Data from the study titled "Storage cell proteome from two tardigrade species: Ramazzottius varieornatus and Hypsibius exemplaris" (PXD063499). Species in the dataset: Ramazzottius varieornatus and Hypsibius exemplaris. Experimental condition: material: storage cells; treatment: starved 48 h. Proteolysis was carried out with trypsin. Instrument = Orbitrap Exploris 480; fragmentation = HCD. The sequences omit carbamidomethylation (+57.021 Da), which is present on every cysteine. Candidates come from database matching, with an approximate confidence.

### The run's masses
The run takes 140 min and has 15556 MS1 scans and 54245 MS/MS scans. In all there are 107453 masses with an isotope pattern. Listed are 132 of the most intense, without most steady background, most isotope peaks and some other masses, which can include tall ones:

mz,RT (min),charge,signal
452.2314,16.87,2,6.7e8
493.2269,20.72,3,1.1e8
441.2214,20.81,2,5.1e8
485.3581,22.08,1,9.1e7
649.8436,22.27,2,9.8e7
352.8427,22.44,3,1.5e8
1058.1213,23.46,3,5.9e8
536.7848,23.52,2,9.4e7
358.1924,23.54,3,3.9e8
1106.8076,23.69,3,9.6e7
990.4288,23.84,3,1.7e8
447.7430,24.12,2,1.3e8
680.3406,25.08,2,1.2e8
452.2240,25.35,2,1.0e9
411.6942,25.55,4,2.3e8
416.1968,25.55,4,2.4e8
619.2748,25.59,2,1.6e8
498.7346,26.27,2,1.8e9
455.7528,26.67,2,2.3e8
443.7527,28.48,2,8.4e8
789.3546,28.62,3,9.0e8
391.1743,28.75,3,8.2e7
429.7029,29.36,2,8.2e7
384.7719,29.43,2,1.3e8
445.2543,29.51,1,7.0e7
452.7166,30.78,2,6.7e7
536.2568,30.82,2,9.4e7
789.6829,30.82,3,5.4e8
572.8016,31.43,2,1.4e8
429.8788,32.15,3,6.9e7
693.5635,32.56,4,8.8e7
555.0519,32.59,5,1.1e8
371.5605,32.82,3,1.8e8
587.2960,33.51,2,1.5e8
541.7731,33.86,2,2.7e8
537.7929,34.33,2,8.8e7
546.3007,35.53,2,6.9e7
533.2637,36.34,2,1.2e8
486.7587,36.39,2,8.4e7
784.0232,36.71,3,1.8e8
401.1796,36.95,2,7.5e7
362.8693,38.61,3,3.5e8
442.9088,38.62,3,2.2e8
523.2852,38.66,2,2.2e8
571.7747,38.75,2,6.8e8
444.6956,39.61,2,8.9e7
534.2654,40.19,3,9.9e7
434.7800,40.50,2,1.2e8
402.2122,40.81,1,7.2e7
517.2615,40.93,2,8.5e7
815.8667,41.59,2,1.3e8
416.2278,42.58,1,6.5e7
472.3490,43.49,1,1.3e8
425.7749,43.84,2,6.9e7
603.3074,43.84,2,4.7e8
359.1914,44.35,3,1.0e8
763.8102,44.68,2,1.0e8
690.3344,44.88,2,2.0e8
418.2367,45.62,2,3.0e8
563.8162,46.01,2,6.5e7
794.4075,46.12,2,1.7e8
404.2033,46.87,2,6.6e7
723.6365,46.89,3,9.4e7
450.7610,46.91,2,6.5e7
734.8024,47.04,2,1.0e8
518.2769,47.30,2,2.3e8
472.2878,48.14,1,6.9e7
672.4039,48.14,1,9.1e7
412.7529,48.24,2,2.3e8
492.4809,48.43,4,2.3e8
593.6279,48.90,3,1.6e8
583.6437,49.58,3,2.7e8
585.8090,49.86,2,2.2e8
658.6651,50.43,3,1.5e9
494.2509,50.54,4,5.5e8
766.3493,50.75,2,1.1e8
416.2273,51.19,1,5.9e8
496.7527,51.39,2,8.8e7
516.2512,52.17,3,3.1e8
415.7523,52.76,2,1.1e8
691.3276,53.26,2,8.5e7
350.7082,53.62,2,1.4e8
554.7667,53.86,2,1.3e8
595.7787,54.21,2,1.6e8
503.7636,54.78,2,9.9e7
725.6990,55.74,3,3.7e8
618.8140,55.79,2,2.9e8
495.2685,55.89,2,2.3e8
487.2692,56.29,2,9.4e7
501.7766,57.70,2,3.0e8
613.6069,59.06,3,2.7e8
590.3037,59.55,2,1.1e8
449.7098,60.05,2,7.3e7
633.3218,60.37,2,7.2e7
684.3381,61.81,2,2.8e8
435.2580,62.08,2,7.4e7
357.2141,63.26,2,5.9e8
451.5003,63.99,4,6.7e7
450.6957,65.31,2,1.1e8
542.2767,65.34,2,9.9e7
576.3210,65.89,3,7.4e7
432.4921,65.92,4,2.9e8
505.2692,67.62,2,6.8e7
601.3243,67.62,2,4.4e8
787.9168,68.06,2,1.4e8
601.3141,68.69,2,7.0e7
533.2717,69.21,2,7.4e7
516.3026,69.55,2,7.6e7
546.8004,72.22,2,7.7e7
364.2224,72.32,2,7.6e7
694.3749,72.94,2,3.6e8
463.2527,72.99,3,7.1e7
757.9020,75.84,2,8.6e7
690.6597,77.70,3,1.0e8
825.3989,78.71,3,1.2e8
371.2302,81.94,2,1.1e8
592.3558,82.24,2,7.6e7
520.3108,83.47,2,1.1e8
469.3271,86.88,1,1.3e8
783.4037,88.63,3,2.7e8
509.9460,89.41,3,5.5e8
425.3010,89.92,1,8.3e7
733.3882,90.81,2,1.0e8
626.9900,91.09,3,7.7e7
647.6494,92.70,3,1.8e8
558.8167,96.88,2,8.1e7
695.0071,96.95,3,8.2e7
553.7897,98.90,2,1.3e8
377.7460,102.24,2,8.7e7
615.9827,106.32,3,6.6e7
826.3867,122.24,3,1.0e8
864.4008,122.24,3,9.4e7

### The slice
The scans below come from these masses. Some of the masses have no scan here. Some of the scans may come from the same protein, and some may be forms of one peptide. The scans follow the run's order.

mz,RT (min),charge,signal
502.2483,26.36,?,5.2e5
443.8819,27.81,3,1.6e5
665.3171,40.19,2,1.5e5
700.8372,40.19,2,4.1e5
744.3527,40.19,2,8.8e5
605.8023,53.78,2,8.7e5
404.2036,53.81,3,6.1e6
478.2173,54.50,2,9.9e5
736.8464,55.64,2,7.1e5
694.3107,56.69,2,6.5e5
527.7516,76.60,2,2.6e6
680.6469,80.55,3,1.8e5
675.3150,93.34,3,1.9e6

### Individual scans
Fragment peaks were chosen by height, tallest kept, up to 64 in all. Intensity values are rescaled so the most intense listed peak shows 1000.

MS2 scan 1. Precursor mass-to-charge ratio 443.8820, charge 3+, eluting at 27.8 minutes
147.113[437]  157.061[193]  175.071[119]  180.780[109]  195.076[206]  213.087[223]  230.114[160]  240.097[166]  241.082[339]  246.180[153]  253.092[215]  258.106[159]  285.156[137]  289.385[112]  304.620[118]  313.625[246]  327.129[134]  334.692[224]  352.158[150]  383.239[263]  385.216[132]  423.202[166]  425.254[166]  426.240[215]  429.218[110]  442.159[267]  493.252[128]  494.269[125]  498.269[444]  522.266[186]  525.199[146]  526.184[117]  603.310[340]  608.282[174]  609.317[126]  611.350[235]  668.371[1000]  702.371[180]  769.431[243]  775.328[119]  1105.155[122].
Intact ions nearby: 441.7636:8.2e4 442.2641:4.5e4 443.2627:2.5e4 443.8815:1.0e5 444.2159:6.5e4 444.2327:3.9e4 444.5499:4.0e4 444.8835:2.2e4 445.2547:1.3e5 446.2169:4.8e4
Peak identities:
147.113: y1 +K
246.180: y2 +V
383.239: y3 +H
498.269: y4 +D
611.350: y5 +L
668.371: y6 +G
334.692: y6²⁺
769.431: y7 +T
385.216: y7²⁺
493.252: y9²⁺ +DT
258.106: b2 +QE
240.097: b2-H2O
241.082: b2-NH3
327.129: b3-H2O
442.159: b4-H2O
230.114: a2
253.092: DH internal
423.202: GLDH internal
Ranked matches:
1. QESDTTGLDHVK, 0.99
Source protein: Vitellogenin domain-containing protein (RvY_01091-1, A0A1D1UL60)

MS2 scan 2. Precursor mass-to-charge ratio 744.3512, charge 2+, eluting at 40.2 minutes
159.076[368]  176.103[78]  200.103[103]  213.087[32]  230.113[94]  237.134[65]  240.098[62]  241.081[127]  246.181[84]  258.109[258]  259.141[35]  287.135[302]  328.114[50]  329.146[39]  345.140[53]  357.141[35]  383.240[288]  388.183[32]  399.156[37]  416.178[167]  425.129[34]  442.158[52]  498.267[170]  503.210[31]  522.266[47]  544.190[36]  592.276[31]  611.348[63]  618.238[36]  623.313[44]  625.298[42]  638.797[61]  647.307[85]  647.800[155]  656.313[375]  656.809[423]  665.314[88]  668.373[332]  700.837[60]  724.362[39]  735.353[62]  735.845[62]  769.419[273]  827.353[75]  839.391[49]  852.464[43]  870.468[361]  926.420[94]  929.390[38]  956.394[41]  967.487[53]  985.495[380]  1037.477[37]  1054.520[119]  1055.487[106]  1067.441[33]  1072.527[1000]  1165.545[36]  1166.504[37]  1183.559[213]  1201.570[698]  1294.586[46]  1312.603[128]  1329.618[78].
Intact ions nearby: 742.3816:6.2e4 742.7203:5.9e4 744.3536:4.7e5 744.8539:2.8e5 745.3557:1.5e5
Compared with scan 1, the neutral mass is about 158.06 Da heavier. The peaks in common include scan 1's y2, y3, y4, y5, y6 and y7. Moved by the same mass: that scan's b2 to 416.178 (b4 here).
Peak identities:
246.181: y2 +VK
383.240: y3 +H
498.267: y4 +D
611.348: y5 +L
668.373: y6 +G
769.419: y7 +T
870.468: y8 +T
985.495: y9 +D
1072.527: y10 +S
1201.570: y11 +E
1329.618: y12 +Q
665.314: y12²⁺
700.837: y13²⁺ +A
159.076: b2 +SA
287.135: b3 +Q
416.178: b4 +E
503.210: b5 +S
618.238: b6 +D
852.464: y8-H2O
967.487: y9-H2O
1054.520: y10-H2O
1183.559: y11-H2O
1312.603: y12-NH3
656.313: y12-H2O²⁺
656.809: y12-NH3²⁺
259.141: a3
388.183: a4
735.353: precursor-H2O²⁺
735.845: precursor-NH3²⁺
200.103: AQ internal
230.113: QE-CO internal
237.134: HV internal
240.098: QE-H2O internal
258.109: QE internal
329.146: AQE internal
345.140: QES internal
Ranked matches:
1. SAQESDTTGLDHVK, 0.99
Source protein: Vitellogenin domain-containing protein (RvY_01091-1, A0A1D1UL60)

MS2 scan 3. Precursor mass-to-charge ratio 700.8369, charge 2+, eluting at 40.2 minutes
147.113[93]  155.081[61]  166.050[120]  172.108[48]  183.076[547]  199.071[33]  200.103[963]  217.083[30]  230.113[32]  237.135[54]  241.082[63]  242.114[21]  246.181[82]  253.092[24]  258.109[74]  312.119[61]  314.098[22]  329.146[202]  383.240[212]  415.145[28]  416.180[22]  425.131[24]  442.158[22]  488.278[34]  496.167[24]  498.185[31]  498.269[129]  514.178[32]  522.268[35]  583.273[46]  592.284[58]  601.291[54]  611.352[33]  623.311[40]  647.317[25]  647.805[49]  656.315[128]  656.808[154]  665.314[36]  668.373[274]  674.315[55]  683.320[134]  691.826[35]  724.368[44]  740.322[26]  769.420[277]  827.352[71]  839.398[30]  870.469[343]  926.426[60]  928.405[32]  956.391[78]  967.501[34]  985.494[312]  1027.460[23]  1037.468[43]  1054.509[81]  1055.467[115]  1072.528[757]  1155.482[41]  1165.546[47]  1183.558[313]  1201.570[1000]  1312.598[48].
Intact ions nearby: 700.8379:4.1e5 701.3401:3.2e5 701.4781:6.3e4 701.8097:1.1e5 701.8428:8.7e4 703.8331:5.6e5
Against scan 1, this peptide measures about 71.04 Da heavier. Recurring here: that scan's y1, y2, y3, y4, y5, y6 and y7. Moved by the same mass: scan 1's b2 to 329.146 (b3 here).
Peak identities:
147.113: y1 +K
246.181: y2 +V
383.240: y3 +H
498.269: y4 +D
611.352: y5 +L
668.373: y6 +G
769.420: y7 +T
870.469: y8 +T
985.494: y9 +D
1072.528: y10 +S
1201.570: y11 +E
601.291: y11²⁺
665.314: y12²⁺ +Q
200.103: b2 +AQ
329.146: b3 +E
416.180: b4 +S
1155.482: b11
1054.509: y10-H2O
1183.558: y11-H2O
592.284: y11-H2O²⁺
1312.598: y12-NH3
656.315: y12-H2O²⁺
656.808: y12-NH3²⁺
183.076: b2-NH3
312.119: b3-NH3
514.178: b5-NH3
172.108: a2
691.826: precursor-H2O²⁺
199.071: ES-H2O internal
217.083: ES internal
230.113: QE-CO internal
237.135: HV internal
253.092: DH internal
258.109: QE internal
Ranked matches:
1. AQESDTTGLDHVK, 0.99
Source protein: Vitellogenin domain-containing protein (RvY_01091-1, A0A1D1UL60)

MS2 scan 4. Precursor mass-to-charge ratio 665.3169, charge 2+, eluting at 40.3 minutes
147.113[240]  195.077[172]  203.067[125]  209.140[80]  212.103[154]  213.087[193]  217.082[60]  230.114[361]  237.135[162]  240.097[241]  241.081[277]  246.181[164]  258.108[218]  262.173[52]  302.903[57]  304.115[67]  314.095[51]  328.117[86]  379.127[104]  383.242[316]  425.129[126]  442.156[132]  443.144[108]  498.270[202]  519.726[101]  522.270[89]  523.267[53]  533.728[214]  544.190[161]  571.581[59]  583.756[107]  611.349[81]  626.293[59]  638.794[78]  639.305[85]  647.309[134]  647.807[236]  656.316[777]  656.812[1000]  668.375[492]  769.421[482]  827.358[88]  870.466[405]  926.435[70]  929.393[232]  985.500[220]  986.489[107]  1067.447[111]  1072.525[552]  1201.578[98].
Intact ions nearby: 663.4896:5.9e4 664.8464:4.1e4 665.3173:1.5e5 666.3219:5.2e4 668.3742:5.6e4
The same neutral mass as scan 1, at another charge, but 12 min later. Shared peaks include scan 1's b2, y1, y2, y3, y4, y5, y6 and y7.
Peak identities:
147.113: y1 +K
246.181: y2 +V
383.242: y3 +H
498.270: y4 +D
611.349: y5 +L
668.375: y6 +G
769.421: y7 +T
870.466: y8 +T
985.500: y9 +D
1072.525: y10 +S
1201.578: y11 +E
258.108: b2 +QE
240.097: b2-H2O
241.081: b2-NH3
328.117: b3-NH3
442.156: b4-H2O
443.144: b4-NH3
544.190: b5-NH3
929.393: b9-H2O
1067.447: b10-NH3
533.728: b10-H2O²⁺
583.756: b11-NH3²⁺
230.114: a2
656.316: precursor-H2O²⁺
656.812: precursor-NH3²⁺
203.067: SD internal
209.140: HV-CO internal
217.082: ES internal
237.135: HV internal
304.115: SDT internal
Ranked matches:
1. QESDTTGLDHVK, 0.99
Source protein: Vitellogenin domain-containing protein (RvY_01091-1, A0A1D1UL60)

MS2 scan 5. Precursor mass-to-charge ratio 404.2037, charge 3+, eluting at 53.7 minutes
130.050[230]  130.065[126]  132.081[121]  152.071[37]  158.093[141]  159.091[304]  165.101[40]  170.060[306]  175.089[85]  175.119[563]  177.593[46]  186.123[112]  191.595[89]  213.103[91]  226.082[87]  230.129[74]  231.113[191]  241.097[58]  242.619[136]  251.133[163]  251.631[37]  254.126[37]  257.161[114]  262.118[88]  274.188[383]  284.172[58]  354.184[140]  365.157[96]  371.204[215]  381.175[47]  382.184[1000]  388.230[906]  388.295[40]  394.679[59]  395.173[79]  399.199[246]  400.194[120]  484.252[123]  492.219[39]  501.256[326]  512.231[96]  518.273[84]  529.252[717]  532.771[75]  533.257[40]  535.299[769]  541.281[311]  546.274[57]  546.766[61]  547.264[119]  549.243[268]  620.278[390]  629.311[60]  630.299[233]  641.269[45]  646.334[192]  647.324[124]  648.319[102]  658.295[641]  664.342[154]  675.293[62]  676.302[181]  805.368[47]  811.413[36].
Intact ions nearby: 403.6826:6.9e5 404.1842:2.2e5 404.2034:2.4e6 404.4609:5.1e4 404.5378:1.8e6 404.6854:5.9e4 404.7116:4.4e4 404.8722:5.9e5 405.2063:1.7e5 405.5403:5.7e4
Peak identities:
175.119: y1 +R
274.188: y2 +V
388.230: y3 +N
535.299: y4 +F
664.342: y5 +E
811.413: y6 +F
541.281: y8²⁺ +NR
400.194: b3 +ENR
547.264: b4 +F
676.302: b5 +E
158.093: y1-NH3
257.161: y2-NH3
371.204: y3-NH3
518.273: y4-NH3
646.334: y5-H2O
532.771: y8-NH3²⁺
226.082: b2-H2O
382.184: b3-H2O
191.595: b3-H2O²⁺
529.252: b4-H2O
658.295: b5-H2O
805.368: b6-H2O
262.118: FN internal
Ranked matches:
1. ENRFEFNVR, 0.99
Source protein: Vitellogenin domain-containing protein (RvY_01091-1, A0A1D1UL60)

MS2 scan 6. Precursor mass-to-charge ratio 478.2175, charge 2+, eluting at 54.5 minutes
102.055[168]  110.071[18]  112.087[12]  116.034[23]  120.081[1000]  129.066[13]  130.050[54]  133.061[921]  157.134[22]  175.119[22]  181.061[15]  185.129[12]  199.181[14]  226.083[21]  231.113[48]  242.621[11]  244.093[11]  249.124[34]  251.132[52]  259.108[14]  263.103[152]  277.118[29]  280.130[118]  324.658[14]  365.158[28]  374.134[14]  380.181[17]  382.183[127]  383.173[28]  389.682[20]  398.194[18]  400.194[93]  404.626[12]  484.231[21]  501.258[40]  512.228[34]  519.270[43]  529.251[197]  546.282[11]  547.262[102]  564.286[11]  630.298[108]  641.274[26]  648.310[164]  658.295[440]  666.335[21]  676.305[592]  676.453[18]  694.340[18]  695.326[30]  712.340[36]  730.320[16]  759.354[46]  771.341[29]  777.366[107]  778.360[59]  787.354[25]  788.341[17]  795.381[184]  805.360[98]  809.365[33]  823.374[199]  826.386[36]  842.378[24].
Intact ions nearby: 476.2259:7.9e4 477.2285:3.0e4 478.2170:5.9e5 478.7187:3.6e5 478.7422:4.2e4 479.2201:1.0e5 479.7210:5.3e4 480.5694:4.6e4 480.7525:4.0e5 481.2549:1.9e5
Compared with scan 5, this peptide measures about 255.17 Da lighter. The peaks in common include that scan's b3, b4 and b5. Shifted by that mass: scan 5's y3 to 133.061 (y1 here), y4 to 280.130 (y2 here).
Peak identities:
133.061: y1 +N
280.130: y2 +F
712.340: y5 +RFE
826.386: y6 +N
244.093: b2 +EN
400.194: b3 +R
547.262: b4 +F
676.305: b5 +E
823.374: b6 +F
116.034: y1-NH3
263.103: y2-NH3
809.365: y6-NH3
226.083: b2-H2O
382.183: b3-H2O
529.251: b4-H2O
658.295: b5-H2O
805.360: b6-H2O
102.055: a1
519.270: a4
648.310: a5
795.381: a6
249.124: FE-CO internal
259.108: FE-H2O internal
277.118: FE internal
112.087: imm. R-NH3
120.081: imm. F
Ranked matches:
1. ENRFEFN, 0.99
Source protein: Vitellogenin domain-containing protein (RvY_01091-1, A0A1D1UL60)

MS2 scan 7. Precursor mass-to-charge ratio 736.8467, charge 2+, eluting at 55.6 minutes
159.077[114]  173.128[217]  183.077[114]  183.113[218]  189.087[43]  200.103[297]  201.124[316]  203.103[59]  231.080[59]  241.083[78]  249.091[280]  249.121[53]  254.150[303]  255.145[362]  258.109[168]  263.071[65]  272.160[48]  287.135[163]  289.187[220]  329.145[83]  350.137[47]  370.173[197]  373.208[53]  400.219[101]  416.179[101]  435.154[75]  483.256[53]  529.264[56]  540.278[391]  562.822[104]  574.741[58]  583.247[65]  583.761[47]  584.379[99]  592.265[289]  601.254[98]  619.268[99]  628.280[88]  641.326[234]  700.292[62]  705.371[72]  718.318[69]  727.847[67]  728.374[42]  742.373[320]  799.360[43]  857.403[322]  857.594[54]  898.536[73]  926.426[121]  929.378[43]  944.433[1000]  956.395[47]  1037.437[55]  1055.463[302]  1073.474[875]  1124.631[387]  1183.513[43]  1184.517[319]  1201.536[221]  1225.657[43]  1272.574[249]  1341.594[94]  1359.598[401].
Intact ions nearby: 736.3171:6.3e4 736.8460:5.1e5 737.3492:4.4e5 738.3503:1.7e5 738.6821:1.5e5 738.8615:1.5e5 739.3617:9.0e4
Peak identities:
255.145: y2 +HV
370.173: y3 +D
483.256: y4 +L
540.278: y5 +G
641.326: y6 +T
742.373: y7 +T
857.403: y8 +D
944.433: y9 +S
1073.474: y10 +E
1201.536: y11 +Q
1272.574: y12 +A
1359.598: y13 +S
201.124: b2 +IS
272.160: b3 +A
400.219: b4 +Q
529.264: b5 +E
926.426: y9-H2O
1055.463: y10-H2O
1184.517: y11-NH3
592.265: y11-H2O²⁺
628.280: y12-NH3²⁺
1341.594: y13-H2O
183.113: b2-H2O
254.150: b3-H2O
173.128: a2
727.847: precursor-H2O²⁺
159.077: SA internal
200.103: AQ internal
203.103: TT internal
258.109: QE internal
287.135: SAQ internal
329.145: AQE internal
373.208: TTGL internal
416.179: SAQE internal
Ranked matches:
1. ISAQESDTTGLDHV, 0.99
Source protein: Vitellogenin domain-containing protein (RvY_01091-1, A0A1D1UL60)

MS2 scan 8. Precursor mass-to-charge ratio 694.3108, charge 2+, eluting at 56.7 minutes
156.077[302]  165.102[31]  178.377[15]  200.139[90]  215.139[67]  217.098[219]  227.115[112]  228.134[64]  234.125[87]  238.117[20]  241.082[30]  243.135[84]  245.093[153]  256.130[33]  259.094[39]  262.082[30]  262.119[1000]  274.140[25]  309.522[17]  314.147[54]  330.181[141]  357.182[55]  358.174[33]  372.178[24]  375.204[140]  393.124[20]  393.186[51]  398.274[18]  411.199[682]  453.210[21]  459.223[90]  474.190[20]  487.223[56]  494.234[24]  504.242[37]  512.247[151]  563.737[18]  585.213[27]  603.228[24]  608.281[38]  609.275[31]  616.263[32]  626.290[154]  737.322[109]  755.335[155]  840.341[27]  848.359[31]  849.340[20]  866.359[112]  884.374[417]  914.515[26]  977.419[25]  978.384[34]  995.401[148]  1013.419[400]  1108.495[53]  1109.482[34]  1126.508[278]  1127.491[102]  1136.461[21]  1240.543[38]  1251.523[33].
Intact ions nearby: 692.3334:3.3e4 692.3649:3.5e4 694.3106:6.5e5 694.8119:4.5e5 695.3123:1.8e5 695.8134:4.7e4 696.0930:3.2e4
Peak identities:
156.077: y1 +H
227.115: y2 +A
314.147: y3 +S
411.199: y4 +P
512.247: y5 +T
626.290: y6 +N
755.335: y7 +E
884.374: y8 +E
1013.419: y9 +E
1126.508: y10 +L
1240.543: y11 +N
262.119: b2 +FN
375.204: b3 +L
504.242: b4 +E
977.419: b8
393.186: y4-H2O
494.234: y5-H2O
608.281: y6-H2O
737.322: y7-H2O
866.359: y8-H2O
995.401: y9-H2O
1108.495: y10-H2O
1109.482: y10-NH3
245.093: b2-NH3
358.174: b3-NH3
487.223: b4-NH3
616.263: b5-NH3
234.125: a2
200.139: NL-CO internal
215.139: LE-CO internal
228.134: NL internal
238.117: PSA-H2O internal
241.082: EE-H2O internal
243.135: LE internal
256.130: PSA internal
259.094: EE internal
372.178: LEE internal
Ranked matches:
1. FNLEEENTPSAH, 0.99
Source protein: Vitellogenin domain-containing protein (RvY_01091-1, A0A1D1UL60)

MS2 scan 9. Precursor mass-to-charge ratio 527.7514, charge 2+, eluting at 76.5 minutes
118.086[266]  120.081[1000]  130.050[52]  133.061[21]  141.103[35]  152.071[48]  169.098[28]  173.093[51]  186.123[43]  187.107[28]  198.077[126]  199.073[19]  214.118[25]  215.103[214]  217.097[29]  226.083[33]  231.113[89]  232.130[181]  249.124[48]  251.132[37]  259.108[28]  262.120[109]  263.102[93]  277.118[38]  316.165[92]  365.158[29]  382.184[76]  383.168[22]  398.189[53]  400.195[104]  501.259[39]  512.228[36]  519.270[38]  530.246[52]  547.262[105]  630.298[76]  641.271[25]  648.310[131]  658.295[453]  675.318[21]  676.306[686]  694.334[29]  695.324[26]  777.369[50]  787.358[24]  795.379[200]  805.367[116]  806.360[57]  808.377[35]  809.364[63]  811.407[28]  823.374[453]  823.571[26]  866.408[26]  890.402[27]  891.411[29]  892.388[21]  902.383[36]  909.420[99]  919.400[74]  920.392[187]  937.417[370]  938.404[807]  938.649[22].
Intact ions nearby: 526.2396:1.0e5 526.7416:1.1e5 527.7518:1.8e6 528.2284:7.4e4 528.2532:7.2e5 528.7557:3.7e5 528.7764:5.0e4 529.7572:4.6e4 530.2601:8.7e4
Compared with scan 6, the neutral mass is about 99.07 Da heavier. Shared peaks include that scan's b3, b4, b5 and b6. Shifted by that mass: scan 6's y1 to 232.130 (y2 here), y5 to 811.407 (y6 here).
Peak identities:
118.086: y1 +V
232.130: y2 +N
811.407: y6
400.195: b3 +ENR
547.262: b4 +F
676.306: b5 +E
823.374: b6 +F
937.417: b7 +N
214.118: y2-H2O
215.103: y2-NH3
226.083: b2-H2O
382.184: b3-H2O
383.168: b3-NH3
658.295: b5-H2O
805.367: b6-H2O
919.400: b7-H2O
920.392: b7-NH3
519.270: a4
648.310: a5
795.379: a6
909.420: a7
249.124: FE-CO internal
259.108: FE-H2O internal
262.120: FN internal
277.118: FE internal
120.081: imm. F
Ranked matches:
1. ENRFEFNV, 0.99
Source protein: Vitellogenin domain-containing protein (RvY_01091-1, A0A1D1UL60)

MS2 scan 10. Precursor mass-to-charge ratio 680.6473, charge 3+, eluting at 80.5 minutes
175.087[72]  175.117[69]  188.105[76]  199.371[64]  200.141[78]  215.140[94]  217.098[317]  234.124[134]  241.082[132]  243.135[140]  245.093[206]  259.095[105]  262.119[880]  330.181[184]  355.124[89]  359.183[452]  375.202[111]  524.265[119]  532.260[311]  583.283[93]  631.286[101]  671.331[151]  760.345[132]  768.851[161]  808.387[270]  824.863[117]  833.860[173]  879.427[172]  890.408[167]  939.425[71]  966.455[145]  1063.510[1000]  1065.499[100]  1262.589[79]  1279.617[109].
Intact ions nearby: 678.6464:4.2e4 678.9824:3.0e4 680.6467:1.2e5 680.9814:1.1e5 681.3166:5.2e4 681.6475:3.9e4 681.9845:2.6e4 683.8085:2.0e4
Relative to scan 8, the neutral mass is about 652.31 Da heavier. Recurring here: that scan's b2 and b3. Moved by the same mass: that scan's y1 to 808.387 (y5 here), y2 to 879.427 (y6 here), y3 to 966.455 (y7 here), y4 to 1063.510 (y8 here).
Peak identities:
175.117: y1 +R
524.265: y3 +FW[Oxidation]
671.331: y4 +F
808.387: y5 +H
879.427: y6 +A
966.455: y7 +S
1063.510: y8 +P
532.260: y8²⁺
768.851: y12²⁺
262.119: b2 +FN
375.202: b3 +L
359.183: y2-H2O
631.286: y10-NH3²⁺
760.345: y12-NH3²⁺
824.863: y13-NH3²⁺
245.093: b2-NH3
234.124: a2
215.140: LE-CO internal
241.082: EE-H2O internal
243.135: LE internal
259.095: EE internal
Ranked matches:
1. FNLEEENTPSAHFFW[Oxidation]R, 0.75
Source protein: Vitellogenin domain-containing protein (RvY_01091-1, A0A1D1UL60), if the peptide is right

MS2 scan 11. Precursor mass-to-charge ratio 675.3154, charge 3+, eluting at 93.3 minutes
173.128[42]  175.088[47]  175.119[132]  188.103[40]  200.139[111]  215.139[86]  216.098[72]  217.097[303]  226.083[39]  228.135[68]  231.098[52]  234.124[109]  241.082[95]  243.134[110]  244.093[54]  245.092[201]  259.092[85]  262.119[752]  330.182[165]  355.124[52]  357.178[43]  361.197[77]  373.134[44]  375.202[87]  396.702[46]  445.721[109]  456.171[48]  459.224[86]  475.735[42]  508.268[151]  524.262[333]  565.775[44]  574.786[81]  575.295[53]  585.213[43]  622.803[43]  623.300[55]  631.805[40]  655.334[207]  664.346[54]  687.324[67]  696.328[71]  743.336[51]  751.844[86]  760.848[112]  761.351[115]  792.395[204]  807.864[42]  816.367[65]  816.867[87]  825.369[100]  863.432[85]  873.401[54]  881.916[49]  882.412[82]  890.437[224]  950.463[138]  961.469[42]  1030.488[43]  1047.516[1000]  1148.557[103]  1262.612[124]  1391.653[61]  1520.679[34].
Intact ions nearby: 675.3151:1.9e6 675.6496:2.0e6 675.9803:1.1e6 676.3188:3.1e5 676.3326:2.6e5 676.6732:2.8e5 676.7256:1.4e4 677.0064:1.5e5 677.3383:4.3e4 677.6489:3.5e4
Relative to scan 8, this peptide measures about 636.32 Da heavier. Shared peaks include that scan's b2 and b3. Moved by the same mass: scan 8's y1 to 792.395 (y5 here), y2 to 863.432 (y6 here), y3 to 950.463 (y7 here), y4 to 1047.516 (y8 here), y5 to 1148.557 (y9 here).
Peak identities:
175.119: y1 +R
361.197: y2 +W
508.268: y3 +F
655.334: y4 +F
792.395: y5 +H
396.702: y5²⁺
863.432: y6 +A
950.463: y7 +S
475.735: y7²⁺
1047.516: y8 +P
524.262: y8²⁺
1148.557: y9 +T
574.786: y9²⁺
1262.612: y10 +N
631.805: y10²⁺
1391.653: y11 +E
696.328: y11²⁺
1520.679: y12 +E
760.848: y12²⁺
825.369: y13²⁺ +E
881.916: y14²⁺ +L
262.119: b2 +FN
375.202: b3 +L
1030.488: y8-NH3
565.775: y9-H2O²⁺
622.803: y10-H2O²⁺
623.300: y10-NH3²⁺
687.324: y11-H2O²⁺
751.844: y12-H2O²⁺
816.367: y13-H2O²⁺
816.867: y13-NH3²⁺
873.401: y14-NH3²⁺
245.092: b2-NH3
234.124: a2
188.103: NT-CO internal
200.139: NL-CO internal
215.139: LE-CO internal
216.098: NT internal
226.083: EN-H2O internal
228.135: NL internal
231.098: EE-CO internal
241.082: EE-H2O internal
243.134: LE internal
244.093: EN internal
259.092: EE internal
355.124: EEN-H2O internal
357.178: NLE internal
373.134: EEN internal
761.351: y12²⁺ iso1
882.412: y14²⁺ iso1
Ranked matches:
1. FNLEEENTPSAHFFWR, 0.99
Source protein: Vitellogenin domain-containing protein (RvY_01091-1, A0A1D1UL60)

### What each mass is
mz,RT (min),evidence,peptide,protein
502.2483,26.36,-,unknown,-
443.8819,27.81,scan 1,QESDTTGLDHVK,Vitellogenin domain-containing protein (A0A1D1UL60)
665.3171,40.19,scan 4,QESDTTGLDHVK,Vitellogenin domain-containing protein (A0A1D1UL60)
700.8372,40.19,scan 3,AQESDTTGLDHVK,Vitellogenin domain-containing protein (A0A1D1UL60)
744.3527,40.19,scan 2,SAQESDTTGLDHVK,Vitellogenin domain-containing protein (A0A1D1UL60)
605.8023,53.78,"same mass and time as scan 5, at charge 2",ENRFEFNVR,Vitellogenin domain-containing protein (A0A1D1UL60)
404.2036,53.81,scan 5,ENRFEFNVR,Vitellogenin domain-containing protein (A0A1D1UL60)
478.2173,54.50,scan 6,ENRFEFN,Vitellogenin domain-containing protein (A0A1D1UL60)
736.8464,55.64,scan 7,ISAQESDTTGLDHV,Vitellogenin domain-containing protein (A0A1D1UL60)
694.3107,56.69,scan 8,FNLEEENTPSAH,Vitellogenin domain-containing protein (A0A1D1UL60)
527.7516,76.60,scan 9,ENRFEFNV,Vitellogenin domain-containing protein (A0A1D1UL60)
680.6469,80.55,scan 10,FNLEEENTPSAHFFW[Oxidation]R (uncertain),"Vitellogenin domain-containing protein (A0A1D1UL60), if the peptide is right"
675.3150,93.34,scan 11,FNLEEENTPSAHFFWR,Vitellogenin domain-containing protein (A0A1D1UL60)

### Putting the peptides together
- Scans 1, 2, 3, 4, 5, 6, 7, 8, 9 and 11: 9 peptides of Vitellogenin domain-containing protein (RvY_01091-1, A0A1D1UL60). These scans cover residues 1397-1411, 1422-1430 and 1457-1472 of its 3233 residues. Scan 10 may belong here too.